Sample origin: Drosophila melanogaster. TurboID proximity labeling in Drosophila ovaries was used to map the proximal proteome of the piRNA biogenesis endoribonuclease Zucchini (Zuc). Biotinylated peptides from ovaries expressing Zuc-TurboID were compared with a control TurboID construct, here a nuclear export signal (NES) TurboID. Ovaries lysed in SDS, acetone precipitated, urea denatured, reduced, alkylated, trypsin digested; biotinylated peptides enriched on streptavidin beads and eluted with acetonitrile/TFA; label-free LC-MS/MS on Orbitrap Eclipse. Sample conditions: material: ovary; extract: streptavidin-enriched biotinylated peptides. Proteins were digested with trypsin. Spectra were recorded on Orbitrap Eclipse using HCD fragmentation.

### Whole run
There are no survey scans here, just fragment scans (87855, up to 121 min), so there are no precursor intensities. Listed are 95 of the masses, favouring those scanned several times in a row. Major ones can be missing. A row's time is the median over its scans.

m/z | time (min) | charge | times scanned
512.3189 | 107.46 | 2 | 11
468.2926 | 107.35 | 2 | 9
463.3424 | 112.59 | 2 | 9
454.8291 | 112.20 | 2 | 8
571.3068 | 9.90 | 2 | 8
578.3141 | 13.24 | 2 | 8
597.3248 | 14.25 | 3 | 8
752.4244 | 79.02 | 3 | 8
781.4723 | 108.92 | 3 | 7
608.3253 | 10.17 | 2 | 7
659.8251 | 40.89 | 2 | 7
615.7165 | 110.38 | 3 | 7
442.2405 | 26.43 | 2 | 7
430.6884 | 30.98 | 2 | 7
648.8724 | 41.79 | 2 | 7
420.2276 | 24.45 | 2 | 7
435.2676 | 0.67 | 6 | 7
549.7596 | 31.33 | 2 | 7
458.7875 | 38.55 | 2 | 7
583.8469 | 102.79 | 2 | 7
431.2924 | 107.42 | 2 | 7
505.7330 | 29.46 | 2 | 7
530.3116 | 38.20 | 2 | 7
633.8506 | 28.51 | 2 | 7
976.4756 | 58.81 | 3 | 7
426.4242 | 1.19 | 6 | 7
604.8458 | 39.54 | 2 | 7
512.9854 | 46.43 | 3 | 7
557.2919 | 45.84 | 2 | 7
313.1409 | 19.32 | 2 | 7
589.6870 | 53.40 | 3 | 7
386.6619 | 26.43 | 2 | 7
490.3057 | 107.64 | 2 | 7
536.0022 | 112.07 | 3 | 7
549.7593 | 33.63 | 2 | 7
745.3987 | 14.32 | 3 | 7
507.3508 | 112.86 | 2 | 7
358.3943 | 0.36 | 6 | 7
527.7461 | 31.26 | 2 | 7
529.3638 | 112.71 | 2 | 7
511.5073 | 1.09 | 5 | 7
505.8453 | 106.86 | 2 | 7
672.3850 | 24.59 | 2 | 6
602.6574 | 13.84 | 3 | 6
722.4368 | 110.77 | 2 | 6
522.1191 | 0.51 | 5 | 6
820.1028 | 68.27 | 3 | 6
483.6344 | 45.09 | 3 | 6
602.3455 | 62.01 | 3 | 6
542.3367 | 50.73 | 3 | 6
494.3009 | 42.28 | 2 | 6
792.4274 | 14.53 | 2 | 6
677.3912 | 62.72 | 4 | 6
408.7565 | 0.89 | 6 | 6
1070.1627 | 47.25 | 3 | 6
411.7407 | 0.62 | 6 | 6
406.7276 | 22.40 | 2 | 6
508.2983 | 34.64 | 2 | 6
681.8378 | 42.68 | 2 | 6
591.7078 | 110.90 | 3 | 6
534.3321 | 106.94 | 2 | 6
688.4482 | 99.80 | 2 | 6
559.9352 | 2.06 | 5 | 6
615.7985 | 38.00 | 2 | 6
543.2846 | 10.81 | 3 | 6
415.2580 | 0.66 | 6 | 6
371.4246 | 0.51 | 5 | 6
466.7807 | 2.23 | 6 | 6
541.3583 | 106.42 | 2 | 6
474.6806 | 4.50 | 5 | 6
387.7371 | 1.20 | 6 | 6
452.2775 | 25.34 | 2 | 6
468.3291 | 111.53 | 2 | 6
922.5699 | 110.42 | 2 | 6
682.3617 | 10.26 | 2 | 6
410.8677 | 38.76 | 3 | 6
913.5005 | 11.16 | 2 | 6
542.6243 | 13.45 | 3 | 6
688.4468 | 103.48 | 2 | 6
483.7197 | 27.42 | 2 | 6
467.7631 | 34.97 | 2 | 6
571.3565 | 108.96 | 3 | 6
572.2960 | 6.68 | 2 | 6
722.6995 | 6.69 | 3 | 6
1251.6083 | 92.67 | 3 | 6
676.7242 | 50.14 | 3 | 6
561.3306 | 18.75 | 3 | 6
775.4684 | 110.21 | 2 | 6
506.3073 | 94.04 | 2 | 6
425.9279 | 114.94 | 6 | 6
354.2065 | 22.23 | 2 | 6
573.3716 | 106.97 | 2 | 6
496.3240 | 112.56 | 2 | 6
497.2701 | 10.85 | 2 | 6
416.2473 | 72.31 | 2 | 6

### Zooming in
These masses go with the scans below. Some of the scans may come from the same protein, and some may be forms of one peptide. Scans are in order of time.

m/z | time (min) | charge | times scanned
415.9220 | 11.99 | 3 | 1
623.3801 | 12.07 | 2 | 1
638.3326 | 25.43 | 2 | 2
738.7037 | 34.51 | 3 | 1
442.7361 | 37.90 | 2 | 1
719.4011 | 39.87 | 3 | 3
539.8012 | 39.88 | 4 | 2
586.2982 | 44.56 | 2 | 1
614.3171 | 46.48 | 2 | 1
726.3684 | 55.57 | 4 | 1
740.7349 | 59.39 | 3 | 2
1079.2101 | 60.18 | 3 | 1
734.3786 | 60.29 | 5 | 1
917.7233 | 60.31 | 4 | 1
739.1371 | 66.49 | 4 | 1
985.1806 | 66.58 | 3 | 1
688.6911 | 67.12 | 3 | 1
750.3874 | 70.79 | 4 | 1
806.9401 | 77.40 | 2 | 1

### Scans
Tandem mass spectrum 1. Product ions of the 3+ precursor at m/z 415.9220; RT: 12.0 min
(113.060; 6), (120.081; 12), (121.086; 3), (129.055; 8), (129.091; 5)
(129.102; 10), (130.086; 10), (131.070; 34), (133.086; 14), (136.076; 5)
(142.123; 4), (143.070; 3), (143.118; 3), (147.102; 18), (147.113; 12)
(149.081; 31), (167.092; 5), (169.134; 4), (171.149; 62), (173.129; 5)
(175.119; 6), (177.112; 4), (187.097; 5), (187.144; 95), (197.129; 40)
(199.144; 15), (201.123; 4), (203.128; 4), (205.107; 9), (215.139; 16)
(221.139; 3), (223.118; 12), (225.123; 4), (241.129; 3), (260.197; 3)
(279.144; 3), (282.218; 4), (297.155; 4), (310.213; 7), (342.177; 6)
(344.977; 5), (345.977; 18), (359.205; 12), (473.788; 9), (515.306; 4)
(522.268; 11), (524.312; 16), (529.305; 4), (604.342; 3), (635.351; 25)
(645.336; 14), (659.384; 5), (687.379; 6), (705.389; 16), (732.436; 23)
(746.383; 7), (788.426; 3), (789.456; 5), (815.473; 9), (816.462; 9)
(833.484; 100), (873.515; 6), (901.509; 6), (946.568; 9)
Explained peaks: 147.113 is y1+, 260.197 is y2+, 732.436 is y7+, 833.484 is y8+, 946.568 is y9+, 473.788 is y9++, 524.312 is y10++, 199.144 is b2+, 129.102 is y1-H2O+, 130.086 is y1-NH3+, 201.123 is y4-NH3++, 815.473 is y8-H2O+, 816.462 is y8-NH3+, 515.306 is y10-H2O++, 171.149 is a2+
First choice: VVTITGTRGTLK
P(correct): 99%
Source protein: Large ribosomal subunit protein uL6 (RpL9, P50882)

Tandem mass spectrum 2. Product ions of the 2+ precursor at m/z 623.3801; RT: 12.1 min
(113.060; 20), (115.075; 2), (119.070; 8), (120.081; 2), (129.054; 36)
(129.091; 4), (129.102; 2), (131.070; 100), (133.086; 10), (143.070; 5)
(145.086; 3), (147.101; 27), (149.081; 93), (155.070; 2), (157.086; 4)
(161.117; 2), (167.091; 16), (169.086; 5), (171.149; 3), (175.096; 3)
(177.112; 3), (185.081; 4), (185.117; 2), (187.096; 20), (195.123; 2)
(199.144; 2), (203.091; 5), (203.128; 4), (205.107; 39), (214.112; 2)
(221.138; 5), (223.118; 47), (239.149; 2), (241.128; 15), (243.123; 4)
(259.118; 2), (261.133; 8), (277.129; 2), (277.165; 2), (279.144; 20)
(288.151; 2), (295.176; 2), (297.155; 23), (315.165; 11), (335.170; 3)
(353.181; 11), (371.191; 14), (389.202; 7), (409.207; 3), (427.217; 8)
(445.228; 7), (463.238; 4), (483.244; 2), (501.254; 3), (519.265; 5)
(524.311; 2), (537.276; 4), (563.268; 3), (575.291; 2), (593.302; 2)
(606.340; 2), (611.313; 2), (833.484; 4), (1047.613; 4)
The same neutral mass as scan 1, at another charge and at about the same time. Shared peaks include that scan's b2+, y8+ and y10++.
Explained peaks: 833.484 is y8+, 1047.613 is y10+, 524.311 is y10++, 199.144 is b2+, 129.102 is y1-H2O+, 171.149 is a2+
First choice: VVTITGTRGTLK
P(correct): 60%
Source protein: Large ribosomal subunit protein uL6 (RpL9, P50882), if the peptide is right

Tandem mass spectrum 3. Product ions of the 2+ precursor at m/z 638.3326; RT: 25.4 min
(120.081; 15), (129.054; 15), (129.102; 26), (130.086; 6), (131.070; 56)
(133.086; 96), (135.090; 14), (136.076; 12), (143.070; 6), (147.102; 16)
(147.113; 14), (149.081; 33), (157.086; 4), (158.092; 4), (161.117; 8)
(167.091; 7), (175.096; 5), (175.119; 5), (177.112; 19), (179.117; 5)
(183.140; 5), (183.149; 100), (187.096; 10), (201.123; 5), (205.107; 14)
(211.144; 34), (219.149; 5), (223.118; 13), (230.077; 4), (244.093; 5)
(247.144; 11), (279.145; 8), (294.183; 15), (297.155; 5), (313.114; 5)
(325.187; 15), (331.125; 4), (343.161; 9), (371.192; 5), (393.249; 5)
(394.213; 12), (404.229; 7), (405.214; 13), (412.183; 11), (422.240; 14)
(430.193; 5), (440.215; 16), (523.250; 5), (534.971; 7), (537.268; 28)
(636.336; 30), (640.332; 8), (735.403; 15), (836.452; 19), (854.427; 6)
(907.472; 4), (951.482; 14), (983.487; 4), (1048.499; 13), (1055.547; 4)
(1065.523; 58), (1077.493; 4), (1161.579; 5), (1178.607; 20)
Explained peaks: 147.113 is y1+, 294.183 is y2+, 422.240 is y3+, 537.268 is y4+, 636.336 is y5+, 735.403 is y6+, 836.452 is y7+, 951.482 is y8+, 1065.523 is y9+, 1178.607 is y10+, 211.144 is b2+, 325.187 is b3+, 440.215 is b4+, 640.332 is b6+, 854.427 is b8+, 129.102 is y1-H2O+, 130.086 is y1-NH3+, 404.229 is y3-H2O+, 405.214 is y3-NH3+, 1048.499 is y9-NH3+, 1161.579 is y10-NH3+, 523.250 is b5-H2O+, 183.149 is a2+, 201.123 is int(TV), 230.077 is int(ND), 244.093 is int(DQ), 313.114 is int(NDT-H2O), 331.125 is int(NDT), 343.161 is int(LND), 430.193 is int(NDTV), 120.081 is F immonium
First choice: PLNDTVVDQFK
P(correct): 99%
Source protein: Myosin heavy chain, muscle (Mhc, P05661)

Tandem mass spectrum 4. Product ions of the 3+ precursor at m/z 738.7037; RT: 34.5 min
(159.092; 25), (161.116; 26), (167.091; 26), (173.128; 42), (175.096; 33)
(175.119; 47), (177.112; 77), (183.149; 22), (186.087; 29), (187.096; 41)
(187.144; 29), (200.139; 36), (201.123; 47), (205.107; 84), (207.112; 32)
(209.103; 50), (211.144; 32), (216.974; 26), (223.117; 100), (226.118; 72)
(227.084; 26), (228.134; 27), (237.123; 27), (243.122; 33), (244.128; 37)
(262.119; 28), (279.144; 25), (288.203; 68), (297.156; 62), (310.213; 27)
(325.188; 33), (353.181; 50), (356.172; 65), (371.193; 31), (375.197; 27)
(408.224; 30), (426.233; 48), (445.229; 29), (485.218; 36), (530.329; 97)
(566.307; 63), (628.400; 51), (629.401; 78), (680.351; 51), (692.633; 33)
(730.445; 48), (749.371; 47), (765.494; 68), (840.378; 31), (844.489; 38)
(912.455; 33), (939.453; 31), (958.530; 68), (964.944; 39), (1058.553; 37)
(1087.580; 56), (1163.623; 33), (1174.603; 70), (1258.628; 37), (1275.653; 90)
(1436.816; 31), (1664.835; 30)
Explained peaks: 175.119 is y1+, 288.203 is y2+, 530.329 is y4+, 629.401 is y5+, 730.445 is y6+, 844.489 is y7+, 958.530 is y8+, 1087.580 is y9+, 1174.603 is y10+, 1275.653 is y11+, 209.103 is b2+, 356.172 is b3+, 566.307 is b5+, 680.351 is b6+, 840.378 is b7+, 939.453 is b8+, 1258.628 is y11-NH3+, 325.188 is int(PIN), 485.218 is int(PINC(+57.02))
First choice: AHFPINC(+57.02)VTSENNTVIEIR
P(correct): 99%
Source protein: Large ribosomal subunit protein uL6 (RpL9, P50882)

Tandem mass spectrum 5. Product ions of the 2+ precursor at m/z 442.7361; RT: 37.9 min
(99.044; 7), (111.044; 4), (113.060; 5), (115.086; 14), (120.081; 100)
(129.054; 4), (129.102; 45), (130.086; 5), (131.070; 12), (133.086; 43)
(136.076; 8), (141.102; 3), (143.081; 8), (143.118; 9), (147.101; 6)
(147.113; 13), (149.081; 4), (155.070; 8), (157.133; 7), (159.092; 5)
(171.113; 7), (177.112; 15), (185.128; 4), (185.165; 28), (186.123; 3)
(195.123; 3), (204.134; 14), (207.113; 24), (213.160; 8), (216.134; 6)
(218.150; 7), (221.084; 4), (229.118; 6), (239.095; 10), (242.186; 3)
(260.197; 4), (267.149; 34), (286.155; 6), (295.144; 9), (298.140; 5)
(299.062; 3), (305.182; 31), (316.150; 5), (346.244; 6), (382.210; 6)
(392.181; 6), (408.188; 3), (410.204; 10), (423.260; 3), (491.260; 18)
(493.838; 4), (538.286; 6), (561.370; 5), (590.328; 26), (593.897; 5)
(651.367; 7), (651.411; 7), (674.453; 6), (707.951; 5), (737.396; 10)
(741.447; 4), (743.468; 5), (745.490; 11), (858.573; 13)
Explained peaks: 147.113 is y1+, 204.134 is y2+, 305.182 is y3+, 491.260 is y4+, 590.328 is y5+, 737.396 is y6+, 295.144 is b2+, 129.102 is y1-H2O+, 130.086 is y1-NH3+, 186.123 is y2-H2O+, 267.149 is a2+, 120.081 is F immonium, 159.092 is W immonium
First choice: FFVWTGK
P(correct): 99%
Source protein: GPI mannosyltransferase 3 (PIG-B, Q9VZM5)

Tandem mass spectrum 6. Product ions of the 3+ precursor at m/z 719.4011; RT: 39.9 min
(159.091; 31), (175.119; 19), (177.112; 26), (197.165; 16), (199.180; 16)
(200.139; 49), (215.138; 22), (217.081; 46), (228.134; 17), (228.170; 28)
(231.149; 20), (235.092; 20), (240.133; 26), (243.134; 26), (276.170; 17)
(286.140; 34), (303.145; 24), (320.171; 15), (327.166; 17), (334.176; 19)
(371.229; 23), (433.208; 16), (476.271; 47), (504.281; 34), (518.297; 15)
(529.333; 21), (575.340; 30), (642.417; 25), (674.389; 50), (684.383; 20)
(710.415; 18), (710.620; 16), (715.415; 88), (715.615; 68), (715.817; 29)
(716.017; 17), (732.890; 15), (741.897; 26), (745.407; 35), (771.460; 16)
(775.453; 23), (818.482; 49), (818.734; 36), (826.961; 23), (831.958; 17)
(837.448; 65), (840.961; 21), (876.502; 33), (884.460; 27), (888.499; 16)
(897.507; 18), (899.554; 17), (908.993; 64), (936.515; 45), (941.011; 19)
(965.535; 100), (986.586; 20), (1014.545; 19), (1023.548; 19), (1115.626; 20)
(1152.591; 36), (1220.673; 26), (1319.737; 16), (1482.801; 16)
Explained peaks: 235.092 is y2+, 476.271 is y4+, 575.340 is y5+, 775.453 is y7+, 876.502 is y8+, 1220.673 is y11+, 1319.737 is y12+, 826.961 is y15++, 941.011 is y17++, 1014.545 is y18++, 276.170 is b2+, 504.281 is b4+, 674.389 is b6+, 837.448 is b7+, 936.515 is b8+, 1023.548 is b9+, 1152.591 is b10+, 741.897 is b13++, 840.961 is b15++, 217.081 is y2-H2O+, 986.586 is y9-H2O+, 1115.626 is y10-H2O+, 732.890 is b13-H2O++, 831.958 is b15-H2O++, 286.140 is int(LDG), 334.176 is int(GLY), 371.229 is int(KLE), 433.208 is int(FLDG)
First choice: KFLDGLYVSEKTTVVKLES
P(correct): 99%
Source protein: Large ribosomal subunit protein uL6 (RpL9, P50882)

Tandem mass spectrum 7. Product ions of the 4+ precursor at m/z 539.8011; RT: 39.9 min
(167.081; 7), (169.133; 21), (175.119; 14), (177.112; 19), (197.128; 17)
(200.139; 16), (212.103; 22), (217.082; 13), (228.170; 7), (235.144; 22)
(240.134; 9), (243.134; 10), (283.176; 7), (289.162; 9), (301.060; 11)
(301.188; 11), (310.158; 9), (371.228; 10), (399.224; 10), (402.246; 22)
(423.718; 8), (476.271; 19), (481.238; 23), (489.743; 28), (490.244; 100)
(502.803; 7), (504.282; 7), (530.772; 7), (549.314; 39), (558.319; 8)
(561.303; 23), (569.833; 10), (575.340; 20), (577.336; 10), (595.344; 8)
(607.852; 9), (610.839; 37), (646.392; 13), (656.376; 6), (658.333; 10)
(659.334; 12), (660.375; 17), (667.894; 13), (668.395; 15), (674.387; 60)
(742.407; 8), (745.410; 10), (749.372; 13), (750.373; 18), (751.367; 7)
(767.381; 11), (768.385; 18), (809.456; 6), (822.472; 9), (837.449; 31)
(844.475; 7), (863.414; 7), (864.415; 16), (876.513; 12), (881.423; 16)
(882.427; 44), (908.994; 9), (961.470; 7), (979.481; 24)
The same neutral mass as scan 6, at another charge and at about the same time. The peaks in common include scan 6's b4+, b6+, b7+, y4+ and y5+.
Explained peaks: 476.271 is y4+, 575.340 is y5+, 502.803 is y9++, 610.839 is y11++, 660.375 is y12++, 504.282 is b4+, 561.303 is b5+, 674.387 is b6+, 837.449 is b7+, 217.082 is y2-H2O+, 656.376 is b6-H2O+, 646.392 is a6+, 809.456 is a7+, 371.228 is int(KLE), 399.224 is int(LDGL)
First choice: KFLDGLYVSEKTTVVKLES
P(correct): 99%
Source protein: Large ribosomal subunit protein uL6 (RpL9, P50882)

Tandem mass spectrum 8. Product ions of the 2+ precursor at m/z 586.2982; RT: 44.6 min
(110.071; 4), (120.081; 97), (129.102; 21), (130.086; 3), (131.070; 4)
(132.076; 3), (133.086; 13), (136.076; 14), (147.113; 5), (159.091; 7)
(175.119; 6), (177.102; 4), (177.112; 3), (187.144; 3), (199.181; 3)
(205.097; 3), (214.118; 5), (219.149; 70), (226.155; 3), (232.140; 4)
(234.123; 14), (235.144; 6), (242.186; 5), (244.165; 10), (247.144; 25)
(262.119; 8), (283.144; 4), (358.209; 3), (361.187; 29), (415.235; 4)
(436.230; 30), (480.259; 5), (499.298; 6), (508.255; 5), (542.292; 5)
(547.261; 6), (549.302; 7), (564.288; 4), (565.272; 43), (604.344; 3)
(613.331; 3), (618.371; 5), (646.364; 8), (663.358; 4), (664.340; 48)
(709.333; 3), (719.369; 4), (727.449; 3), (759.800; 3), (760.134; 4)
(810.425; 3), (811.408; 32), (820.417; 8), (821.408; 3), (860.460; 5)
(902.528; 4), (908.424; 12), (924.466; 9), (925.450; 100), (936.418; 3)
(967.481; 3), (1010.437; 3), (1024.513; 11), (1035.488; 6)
Explained peaks: 175.119 is y1+, 232.140 is y2+, 436.230 is y4+, 565.272 is y5+, 664.340 is y6+, 811.408 is y7+, 925.450 is y8+, 1024.513 is y9+, 247.144 is b2+, 361.187 is b3+, 508.255 is b4+, 908.424 is y8-NH3+, 219.149 is a2+, 480.259 is a4+, 177.102 is int(GF-CO), 205.097 is int(GF), 214.118 is int(VN), 234.123 is int(NF-CO), 262.119 is int(NF), 120.081 is F immonium
First choice: FVNFVQ(+0.98)GFGR
P(correct): 99%
Source protein: RH08962p (RpS30, Q7JYY0)

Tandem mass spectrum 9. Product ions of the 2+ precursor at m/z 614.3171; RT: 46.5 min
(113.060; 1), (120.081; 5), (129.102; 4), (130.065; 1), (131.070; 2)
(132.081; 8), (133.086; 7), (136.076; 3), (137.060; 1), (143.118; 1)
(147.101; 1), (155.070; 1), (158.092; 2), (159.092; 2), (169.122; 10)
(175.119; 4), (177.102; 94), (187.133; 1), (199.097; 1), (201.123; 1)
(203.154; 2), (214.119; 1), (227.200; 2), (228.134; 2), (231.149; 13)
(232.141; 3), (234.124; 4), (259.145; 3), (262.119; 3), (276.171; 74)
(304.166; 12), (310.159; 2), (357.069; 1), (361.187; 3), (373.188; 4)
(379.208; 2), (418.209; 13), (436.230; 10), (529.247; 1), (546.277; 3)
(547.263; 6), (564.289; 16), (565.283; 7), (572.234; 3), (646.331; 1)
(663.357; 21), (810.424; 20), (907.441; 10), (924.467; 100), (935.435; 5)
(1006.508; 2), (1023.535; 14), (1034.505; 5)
Relative to scan 8, the neutral mass is about 56.04 Da heavier. Shared peaks include that scan's y1+, y2+ and y4+.
Explained peaks: 175.119 is y1+, 232.141 is y2+, 379.208 is y3+, 436.230 is y4+, 564.289 is y5+, 663.357 is y6+, 810.424 is y7+, 924.467 is y8+, 1023.535 is y9+, 304.166 is b2+, 418.209 is b3+, 158.092 is y1-NH3+, 907.441 is y8-NH3+, 1006.508 is y9-NH3+, 547.263 is b4-H2O+, 646.331 is b5-H2O+, 177.102 is a1+, 276.171 is a2+, 214.119 is int(VN), 228.134 is int(VQ), 234.124 is int(NF-CO), 262.119 is int(NF), 361.187 is int(VNF), 120.081 is F immonium
First choice: (+57.02)-FVNFVQGFGR
P(correct): 85%
Source protein: RH08962p (RpS30, Q7JYY0)

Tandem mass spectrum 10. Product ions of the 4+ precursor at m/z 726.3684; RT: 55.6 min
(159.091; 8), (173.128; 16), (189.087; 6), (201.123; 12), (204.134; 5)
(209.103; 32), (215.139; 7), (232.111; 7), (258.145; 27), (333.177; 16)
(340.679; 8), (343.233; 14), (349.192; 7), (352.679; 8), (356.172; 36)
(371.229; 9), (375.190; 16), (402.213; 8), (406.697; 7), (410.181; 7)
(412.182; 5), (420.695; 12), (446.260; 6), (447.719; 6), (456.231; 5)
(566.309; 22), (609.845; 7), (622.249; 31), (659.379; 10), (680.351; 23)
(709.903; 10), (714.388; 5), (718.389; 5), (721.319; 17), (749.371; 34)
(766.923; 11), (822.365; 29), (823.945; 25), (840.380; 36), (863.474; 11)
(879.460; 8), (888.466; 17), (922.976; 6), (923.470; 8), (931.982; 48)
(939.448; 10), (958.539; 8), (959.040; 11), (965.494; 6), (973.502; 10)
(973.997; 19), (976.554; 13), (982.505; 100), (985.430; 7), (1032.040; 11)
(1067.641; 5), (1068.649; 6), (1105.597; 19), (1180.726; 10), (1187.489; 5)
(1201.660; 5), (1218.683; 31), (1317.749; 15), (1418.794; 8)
Against scan 4, the neutral mass is about 688.36 Da heavier. Shared peaks include that scan's b2+, b3+, b5+, b6+, b7+ and b8+. Shifted by that mass: scan 4's y1+ to 863.474 (y7+ here), y2+ to 976.554 (y8+ here), y4+ to 1218.683 (y10+ here), y5+ to 1317.749 (y11+ here), y6+ to 1418.794 (y12+ here).
Explained peaks: 333.177 is y3+, 446.260 is y4+, 863.474 is y7+, 976.554 is y8+, 1105.597 is y9+, 1218.683 is y10+, 609.845 is y10++, 1317.749 is y11+, 659.379 is y11++, 1418.794 is y12+, 709.903 is y12++, 766.923 is y13++, 823.945 is y14++, 888.466 is y15++, 931.982 is y16++, 982.505 is y17++, 1032.040 is y18++, 209.103 is b2+, 356.172 is b3+, 566.309 is b5+, 680.351 is b6+, 340.679 is b6++, 840.380 is b7+, 420.695 is b7++, 939.448 is b8+, 258.145 is y2-H2O+, 958.539 is y8-H2O+, 1201.660 is y10-NH3+, 879.460 is y15-H2O++, 922.976 is y16-H2O++, 923.470 is y16-NH3++, 973.502 is y17-H2O++, 973.997 is y17-NH3++, 822.365 is b7-H2O+, 412.182 is b7-NH3++, 173.128 is int(VT-CO), 189.087 is int(TS), 201.123 is int(VT)
First choice: AHFPINC(+57.02)VTSENNTVIEIRNFLGEK
P(correct): 99%
Source protein: Large ribosomal subunit protein uL6 (RpL9, P50882)

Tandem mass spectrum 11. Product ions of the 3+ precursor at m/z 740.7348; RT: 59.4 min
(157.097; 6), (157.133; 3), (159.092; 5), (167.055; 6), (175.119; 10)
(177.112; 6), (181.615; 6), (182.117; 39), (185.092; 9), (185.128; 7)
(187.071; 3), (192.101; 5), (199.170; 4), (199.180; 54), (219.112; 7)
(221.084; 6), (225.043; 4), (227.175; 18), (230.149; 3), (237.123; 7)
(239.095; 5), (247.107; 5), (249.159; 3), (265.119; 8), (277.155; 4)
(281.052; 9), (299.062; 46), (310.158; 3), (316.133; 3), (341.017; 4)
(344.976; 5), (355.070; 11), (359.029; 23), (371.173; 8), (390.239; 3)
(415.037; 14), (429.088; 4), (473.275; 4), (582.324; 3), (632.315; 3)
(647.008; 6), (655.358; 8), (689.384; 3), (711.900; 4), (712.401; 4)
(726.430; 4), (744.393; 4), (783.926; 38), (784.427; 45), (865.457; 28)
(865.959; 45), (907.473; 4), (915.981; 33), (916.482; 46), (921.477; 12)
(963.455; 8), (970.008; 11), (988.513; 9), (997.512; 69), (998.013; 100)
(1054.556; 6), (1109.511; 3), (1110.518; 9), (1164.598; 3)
Explained peaks: 175.119 is y1+, 655.358 is y10++, 711.900 is y11++, 783.926 is y13++, 865.457 is y14++, 915.981 is y15++, 997.512 is y16++, 227.175 is b2+, 390.239 is b3+, 907.473 is y15-NH3++, 988.513 is y16-H2O++, 473.275 is b4-H2O+, 199.180 is a2+, 712.401 is y11++ iso1, 784.427 is y13++ iso1, 865.959 is y14++ iso1, 916.482 is y15++ iso1, 998.013 is y16++ iso1
First choice: LIYTYSGLFC(+57.02)VAINPYK(+42.05)R
P(correct): 35%
Source protein: Myosin heavy chain, muscle (Mhc, P05661), if the peptide is right

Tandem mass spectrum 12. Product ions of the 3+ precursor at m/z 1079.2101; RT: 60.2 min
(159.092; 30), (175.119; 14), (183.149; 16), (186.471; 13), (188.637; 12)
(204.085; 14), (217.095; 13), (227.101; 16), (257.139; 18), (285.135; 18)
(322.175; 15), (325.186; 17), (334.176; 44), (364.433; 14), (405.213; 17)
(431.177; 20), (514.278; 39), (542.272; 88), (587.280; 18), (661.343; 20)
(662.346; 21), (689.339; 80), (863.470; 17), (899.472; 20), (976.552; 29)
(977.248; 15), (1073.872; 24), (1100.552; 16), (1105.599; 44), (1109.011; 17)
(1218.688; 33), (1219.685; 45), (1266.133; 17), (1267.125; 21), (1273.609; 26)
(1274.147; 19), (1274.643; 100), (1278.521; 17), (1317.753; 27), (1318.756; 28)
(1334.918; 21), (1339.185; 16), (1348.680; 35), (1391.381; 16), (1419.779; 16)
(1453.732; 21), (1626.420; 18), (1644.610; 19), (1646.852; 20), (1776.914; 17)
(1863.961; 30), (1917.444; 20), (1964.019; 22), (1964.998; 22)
Compared with scan 10, this peptide measures about 333.16 Da heavier. Recurring here: scan 10's y7+, y8+, y9+, y10+ and y11+. Shifted by that mass, divided by the ion's charge: scan 10's b2+ to 542.272 (b5+ here), b3+ to 689.339 (b6+ here), b5+ to 899.472 (b8+ here), b7++ to 587.280 (b10++ here).
Explained peaks: 863.470 is y7+, 976.552 is y8+, 1105.599 is y9+, 1218.688 is y10+, 1317.753 is y11+, 1964.019 is y17+, 1274.147 is y22++, 334.176 is b3+, 405.213 is b4+, 542.272 is b5+, 689.339 is b6+, 899.472 is b8+, 587.280 is b10++, 514.278 is a5+, 661.343 is a6+, 325.186 is int(PIN), 1219.685 is y10+ iso1, 1318.756 is y11+ iso1
First choice: AVYAHFPINC(+57.02)VTSENNTVIEIRNFLGEK
P(correct): 90%
Source protein: Large ribosomal subunit protein uL6 (RpL9, P50882)

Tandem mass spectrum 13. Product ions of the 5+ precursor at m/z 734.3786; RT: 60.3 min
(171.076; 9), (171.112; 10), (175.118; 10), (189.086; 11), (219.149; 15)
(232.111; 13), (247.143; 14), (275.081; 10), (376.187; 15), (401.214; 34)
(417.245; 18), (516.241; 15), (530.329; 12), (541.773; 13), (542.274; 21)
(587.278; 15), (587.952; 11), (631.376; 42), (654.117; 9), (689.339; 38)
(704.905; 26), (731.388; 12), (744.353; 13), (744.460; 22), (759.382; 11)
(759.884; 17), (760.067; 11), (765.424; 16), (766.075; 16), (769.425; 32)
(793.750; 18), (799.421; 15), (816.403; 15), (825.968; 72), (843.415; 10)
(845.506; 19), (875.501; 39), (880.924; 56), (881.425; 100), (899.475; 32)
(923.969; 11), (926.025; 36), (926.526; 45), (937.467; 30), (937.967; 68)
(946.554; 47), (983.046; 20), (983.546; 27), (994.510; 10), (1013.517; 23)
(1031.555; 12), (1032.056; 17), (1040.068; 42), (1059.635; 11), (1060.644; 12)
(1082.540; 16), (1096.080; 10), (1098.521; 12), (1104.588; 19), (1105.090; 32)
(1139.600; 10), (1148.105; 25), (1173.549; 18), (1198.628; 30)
Against scan 12, the neutral mass is about 432.25 Da heavier. Recurring here: scan 12's b5+, b6+, b8+ and b10++.
Explained peaks: 175.118 is y1+, 765.424 is y6+, 704.905 is y11++, 769.425 is y12++, 825.968 is y13++, 875.501 is y14++, 926.025 is y15++, 983.046 is y16++, 1040.068 is y17++, 1104.588 is y18++, 1148.105 is y19++, 1198.628 is y20++, 799.421 is y20+++, 171.112 is b2+, 542.274 is b5+, 689.339 is b6+, 899.475 is b8+, 1013.517 is b9+, 1173.549 is b10+, 587.278 is b10++, 1031.555 is y17-NH3++, 1096.080 is y18-NH3++, 926.526 is y15++ iso1, 983.546 is y16++ iso1, 1032.056 is y17-NH3++ iso1, 1105.090 is y18++ iso1
First choice: AVYAHFPINC(+57.02)VTSENNTVIEIRNFLGEKYIR
P(correct): 99%
Source protein: Large ribosomal subunit protein uL6 (RpL9, P50882)

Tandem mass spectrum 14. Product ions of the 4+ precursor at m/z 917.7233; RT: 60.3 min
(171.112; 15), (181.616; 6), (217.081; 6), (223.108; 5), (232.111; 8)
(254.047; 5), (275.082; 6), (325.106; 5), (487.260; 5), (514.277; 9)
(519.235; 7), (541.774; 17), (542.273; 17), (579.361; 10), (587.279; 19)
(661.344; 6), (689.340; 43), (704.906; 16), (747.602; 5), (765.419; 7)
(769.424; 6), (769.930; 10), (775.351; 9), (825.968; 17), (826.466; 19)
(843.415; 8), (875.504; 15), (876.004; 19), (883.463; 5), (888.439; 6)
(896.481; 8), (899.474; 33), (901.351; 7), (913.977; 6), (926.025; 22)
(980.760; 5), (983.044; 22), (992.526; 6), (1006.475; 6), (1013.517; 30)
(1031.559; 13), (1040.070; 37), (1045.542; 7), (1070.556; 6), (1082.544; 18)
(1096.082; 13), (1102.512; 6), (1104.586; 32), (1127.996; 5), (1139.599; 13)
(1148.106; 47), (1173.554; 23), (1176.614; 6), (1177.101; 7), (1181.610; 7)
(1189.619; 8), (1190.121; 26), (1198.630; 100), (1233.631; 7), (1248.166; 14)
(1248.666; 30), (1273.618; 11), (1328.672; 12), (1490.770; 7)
The same neutral mass as scan 13, in a different charge state and at about the same time. Shared peaks include scan 13's y13++, y14++, y15++, y16++, y17++, y18++, y19++ and y20++.
Explained peaks: 579.361 is y4+, 765.419 is y6+, 704.906 is y11++, 769.424 is y12++, 825.968 is y13++, 875.504 is y14++, 926.025 is y15++, 983.044 is y16++, 1040.070 is y17++, 1104.586 is y18++, 1148.106 is y19++, 1198.630 is y20++, 1248.166 is y21++, 171.112 is b2+, 542.273 is b5+, 689.340 is b6+, 899.474 is b8+, 1013.517 is b9+, 1173.554 is b10+, 587.279 is b10++, 1031.559 is y17-NH3++, 1096.082 is y18-NH3++, 1189.619 is y20-H2O++, 1190.121 is y20-NH3++, 514.277 is a5+, 661.344 is a6+, 217.081 is int(SE), 275.082 is int(NC(+57.02)), 519.235 is int(YAHF), 769.930 is y12++ iso1, 826.466 is y13++ iso1, 876.004 is y14++ iso1, 1248.666 is y21++ iso1
First choice: AVYAHFPINC(+57.02)VTSENNTVIEIRNFLGEKYIR
P(correct): 99%
Source protein: Large ribosomal subunit protein uL6 (RpL9, P50882)

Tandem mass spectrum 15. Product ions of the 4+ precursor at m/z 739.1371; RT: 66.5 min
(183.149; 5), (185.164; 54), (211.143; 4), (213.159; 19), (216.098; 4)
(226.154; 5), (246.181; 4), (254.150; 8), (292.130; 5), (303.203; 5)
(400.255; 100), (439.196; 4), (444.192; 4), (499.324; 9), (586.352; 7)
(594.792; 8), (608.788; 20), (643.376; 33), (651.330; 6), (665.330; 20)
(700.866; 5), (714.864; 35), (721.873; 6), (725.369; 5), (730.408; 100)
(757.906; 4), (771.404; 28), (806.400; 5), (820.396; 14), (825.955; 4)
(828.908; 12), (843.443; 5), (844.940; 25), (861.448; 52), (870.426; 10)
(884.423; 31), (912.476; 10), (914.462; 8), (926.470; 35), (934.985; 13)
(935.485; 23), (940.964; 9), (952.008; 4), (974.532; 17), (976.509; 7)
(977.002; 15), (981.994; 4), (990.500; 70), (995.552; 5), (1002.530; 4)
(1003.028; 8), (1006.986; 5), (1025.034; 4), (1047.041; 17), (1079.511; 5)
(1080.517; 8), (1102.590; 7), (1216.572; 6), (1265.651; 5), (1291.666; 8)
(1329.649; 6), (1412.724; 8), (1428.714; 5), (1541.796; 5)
Explained peaks: 246.181 is y2+, 303.203 is y3+, 400.255 is y4+, 499.324 is y5+, 586.352 is y6+, 643.376 is y7+, 730.408 is y8+, 861.448 is y9+, 974.532 is y10+, 1102.590 is y11+, 1265.651 is y12+, 1412.724 is y13+, 914.462 is y24+++, 213.159 is b2+, 1291.666 is b11+, 1428.714 is b12+, 714.864 is b12++, 1541.796 is b13+, 771.404 is b13++, 844.940 is b14++, 926.470 is b15++, 990.500 is b16++, 1047.041 is b17++, 843.443 is y9-H2O+, 981.994 is b16-NH3++, 185.164 is a2+, 216.098 is int(SQ), 254.150 is int(VPG), 292.130 is int(YQ), 439.196 is int(FYQ)
First choice: VISQQSLERSYHIFYQIMSGSVPGVK
P(correct): 99%
Source protein: Myosin heavy chain, muscle (Mhc, P05661)

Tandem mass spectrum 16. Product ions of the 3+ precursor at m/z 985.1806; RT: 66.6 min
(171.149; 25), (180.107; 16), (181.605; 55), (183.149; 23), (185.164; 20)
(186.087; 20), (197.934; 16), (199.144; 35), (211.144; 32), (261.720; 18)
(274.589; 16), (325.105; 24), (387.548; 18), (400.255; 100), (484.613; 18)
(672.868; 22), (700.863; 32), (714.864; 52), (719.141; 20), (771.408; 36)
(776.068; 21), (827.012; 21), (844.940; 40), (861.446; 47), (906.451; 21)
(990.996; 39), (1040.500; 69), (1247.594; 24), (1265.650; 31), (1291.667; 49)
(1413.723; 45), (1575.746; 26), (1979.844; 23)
The same neutral mass as scan 15, at another charge and at about the same time. The peaks in common include that scan's b11+, b12++, b13++, b14++, y4+, y9+ and y12+.
Explained peaks: 400.255 is y4+, 861.446 is y9+, 1265.650 is y12+, 1291.667 is b11+, 714.864 is b12++, 771.408 is b13++, 844.940 is b14++, 185.164 is a2+
First choice: VISQQSLERSYHIFYQIMSGSVPGVK
P(correct): 60%
Source protein: Myosin heavy chain, muscle (Mhc, P05661), if the peptide is right

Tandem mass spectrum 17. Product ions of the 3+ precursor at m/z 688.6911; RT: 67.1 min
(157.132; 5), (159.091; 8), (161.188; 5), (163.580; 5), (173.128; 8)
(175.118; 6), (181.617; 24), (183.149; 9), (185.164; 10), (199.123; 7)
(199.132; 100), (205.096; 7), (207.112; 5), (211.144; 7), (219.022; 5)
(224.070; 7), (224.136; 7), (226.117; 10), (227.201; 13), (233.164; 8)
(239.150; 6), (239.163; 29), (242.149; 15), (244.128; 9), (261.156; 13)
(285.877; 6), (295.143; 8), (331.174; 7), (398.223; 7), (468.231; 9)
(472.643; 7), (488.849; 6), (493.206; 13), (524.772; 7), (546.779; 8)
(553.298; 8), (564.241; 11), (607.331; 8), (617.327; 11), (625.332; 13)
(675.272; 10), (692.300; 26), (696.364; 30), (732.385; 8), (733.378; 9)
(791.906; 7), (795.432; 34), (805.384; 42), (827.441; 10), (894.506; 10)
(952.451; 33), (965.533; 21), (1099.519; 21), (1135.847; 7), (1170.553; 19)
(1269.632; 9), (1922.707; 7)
Explained peaks: 493.206 is y4+, 564.241 is y5+, 692.300 is y6+, 805.384 is y7+, 952.451 is y8+, 1099.519 is y9+, 1170.553 is y10+, 1269.632 is y11+, 625.332 is b6+, 696.364 is b7+, 795.432 is b8+, 398.223 is b8++, 894.506 is b9+, 965.533 is b10+, 675.272 is y6-NH3+, 226.117 is b2-NH3+, 233.164 is int(FI-CO), 242.149 is int(IQ), 261.156 is int(FI), 295.143 is int(FF), 553.298 is int(PDGLAV)
First choice: NKPDGLAVVAFFIQAC(+57.02)GEK
P(correct): 99%
Source protein: Carbonic anhydrase 3, isoform A (CAH3, Q9W3C8)

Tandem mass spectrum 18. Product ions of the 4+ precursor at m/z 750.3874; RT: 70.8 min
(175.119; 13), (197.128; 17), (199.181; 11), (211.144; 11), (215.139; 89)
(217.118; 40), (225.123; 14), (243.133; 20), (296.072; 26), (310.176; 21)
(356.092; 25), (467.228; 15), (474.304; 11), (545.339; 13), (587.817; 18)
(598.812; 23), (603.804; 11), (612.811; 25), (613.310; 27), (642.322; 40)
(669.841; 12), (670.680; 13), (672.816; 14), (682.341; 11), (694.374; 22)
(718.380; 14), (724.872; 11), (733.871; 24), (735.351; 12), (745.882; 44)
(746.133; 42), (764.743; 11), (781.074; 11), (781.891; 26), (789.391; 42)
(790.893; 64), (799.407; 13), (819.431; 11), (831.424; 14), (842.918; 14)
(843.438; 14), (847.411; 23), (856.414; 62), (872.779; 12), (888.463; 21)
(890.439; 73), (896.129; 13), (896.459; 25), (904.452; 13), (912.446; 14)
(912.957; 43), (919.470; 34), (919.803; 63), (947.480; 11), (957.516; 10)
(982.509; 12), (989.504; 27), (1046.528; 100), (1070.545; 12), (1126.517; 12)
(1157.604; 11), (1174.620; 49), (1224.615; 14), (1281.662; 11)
Explained peaks: 310.176 is y2+, 642.322 is y5+, 789.391 is y6+, 890.439 is y7+, 989.504 is y8+, 1046.528 is y9+, 1174.620 is y10+, 587.817 is y10++, 831.424 is y14++, 919.470 is y24+++, 243.133 is b2+, 1224.615 is b11+, 612.811 is b11++, 733.871 is b13++, 790.893 is b14++, 856.414 is b15++, 912.957 is b16++, 670.680 is b18+++, 1157.604 is y10-NH3+, 947.480 is y16-H2O++, 225.123 is b2-H2O+, 982.509 is b9-H2O+, 603.804 is b11-H2O++, 724.872 is b13-H2O++, 781.891 is b14-H2O++, 847.411 is b15-H2O++, 904.452 is b16-NH3++, 215.139 is a2+, 745.882 is parent-H2O++++, 746.133 is parent-NH3++++, 467.228 is int(SHIE), 613.310 is b11++ iso1, 919.803 is y24+++ iso1
First choice: ELAAVRTVC(+57.02)SHIENMIKGVTFGFQYK
P(correct): 99%
Source protein: Large ribosomal subunit protein uL6 (RpL9, P50882)

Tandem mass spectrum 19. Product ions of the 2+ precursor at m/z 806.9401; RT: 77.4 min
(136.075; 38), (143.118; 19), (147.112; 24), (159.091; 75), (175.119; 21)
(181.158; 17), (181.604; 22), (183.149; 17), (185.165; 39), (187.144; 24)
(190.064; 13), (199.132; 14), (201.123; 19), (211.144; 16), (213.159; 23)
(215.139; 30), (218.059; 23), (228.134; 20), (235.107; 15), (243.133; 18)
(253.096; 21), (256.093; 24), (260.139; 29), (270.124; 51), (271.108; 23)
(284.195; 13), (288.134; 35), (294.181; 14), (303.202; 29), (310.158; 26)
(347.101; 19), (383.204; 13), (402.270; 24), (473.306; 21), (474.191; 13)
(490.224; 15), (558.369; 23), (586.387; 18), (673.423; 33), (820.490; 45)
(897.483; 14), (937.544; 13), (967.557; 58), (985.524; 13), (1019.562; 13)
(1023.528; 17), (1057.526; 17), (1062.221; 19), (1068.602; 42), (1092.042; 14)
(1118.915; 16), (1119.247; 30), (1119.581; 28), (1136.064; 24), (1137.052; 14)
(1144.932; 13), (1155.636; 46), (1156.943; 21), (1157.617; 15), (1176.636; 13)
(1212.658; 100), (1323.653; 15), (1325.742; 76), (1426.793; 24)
Explained peaks: 147.112 is y1+, 303.202 is y3+, 402.270 is y4+, 473.306 is y5+, 586.387 is y6+, 673.423 is y7+, 820.490 is y8+, 967.557 is y9+, 1068.602 is y10+, 1155.636 is y11+, 1212.658 is y12+, 1325.742 is y13+, 1426.793 is y14+, 288.134 is b2+, 270.124 is b2-H2O+, 383.204 is b3-H2O+, 260.139 is a2+, 187.144 is int(TL-CO), 201.123 is int(SL), 215.139 is int(TL), 228.134 is int(AVG), 235.107 is int(FS), 284.195 is int(LAV), 159.091 is W immonium
First choice: WTLGSTFFSLAVGVK
P(correct): 99%
Source protein: Dolichyl-P-Man:Man5GlcNAc2-PP-dolichol alpha-1,3-mannosyltransferase l(2)not2 (l(2)not2, P82149) (or a close relative)

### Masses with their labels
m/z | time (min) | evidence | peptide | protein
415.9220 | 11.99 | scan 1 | VVTITGTRGTLK | RpL9
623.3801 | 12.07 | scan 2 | VVTITGTRGTLK (uncertain) | RpL9, if the peptide is right
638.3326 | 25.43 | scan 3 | PLNDTVVDQFK | Mhc
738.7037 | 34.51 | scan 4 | AHFPINC(+57.02)VTSENNTVIEIR | RpL9
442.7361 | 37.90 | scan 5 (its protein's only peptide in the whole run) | FFVWTGK | PIG-B (rests on one peptide)
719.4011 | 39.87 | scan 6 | KFLDGLYVSEKTTVVKLES | RpL9
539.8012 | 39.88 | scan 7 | KFLDGLYVSEKTTVVKLES | RpL9
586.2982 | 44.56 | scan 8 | FVNFVQ(+0.98)GFGR | RpS30
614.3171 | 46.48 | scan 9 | (+57.02)-FVNFVQGFGR | RpS30
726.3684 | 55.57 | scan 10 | AHFPINC(+57.02)VTSENNTVIEIRNFLGEK | RpL9
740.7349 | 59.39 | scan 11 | LIYTYSGLFC(+57.02)VAINPYK(+42.05)R (only a guess) | Mhc, if the peptide is right
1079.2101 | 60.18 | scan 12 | AVYAHFPINC(+57.02)VTSENNTVIEIRNFLGEK | RpL9
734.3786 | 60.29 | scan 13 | AVYAHFPINC(+57.02)VTSENNTVIEIRNFLGEKYIR | RpL9
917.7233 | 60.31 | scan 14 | AVYAHFPINC(+57.02)VTSENNTVIEIRNFLGEKYIR | RpL9
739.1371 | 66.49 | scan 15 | VISQQSLERSYHIFYQIMSGSVPGVK | Mhc
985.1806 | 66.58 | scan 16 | VISQQSLERSYHIFYQIMSGSVPGVK (uncertain) | Mhc, if the peptide is right
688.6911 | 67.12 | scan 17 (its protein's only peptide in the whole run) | NKPDGLAVVAFFIQAC(+57.02)GEK | CAH3 (rests on one peptide)
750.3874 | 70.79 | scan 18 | ELAAVRTVC(+57.02)SHIENMIKGVTFGFQYK | RpL9
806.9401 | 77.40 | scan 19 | WTLGSTFFSLAVGVK | l(2)not2 (or a close relative)

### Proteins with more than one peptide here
- Scans 1, 4, 6, 7, 10, 12, 13, 14 and 18: 7 peptides of Large ribosomal subunit protein uL6 (RpL9, P50882). These scans cover residues 24-35, 64-89, 92-122 and 172-190 of its 190 residues. Scan 2 may belong here too.
- Scans 3 and 15: 2 peptides of Myosin heavy chain, muscle (Mhc, P05661). These scans cover residues 272-297 and 600-610 of its 1962 residues. Scans 11 and 16 may belong here too.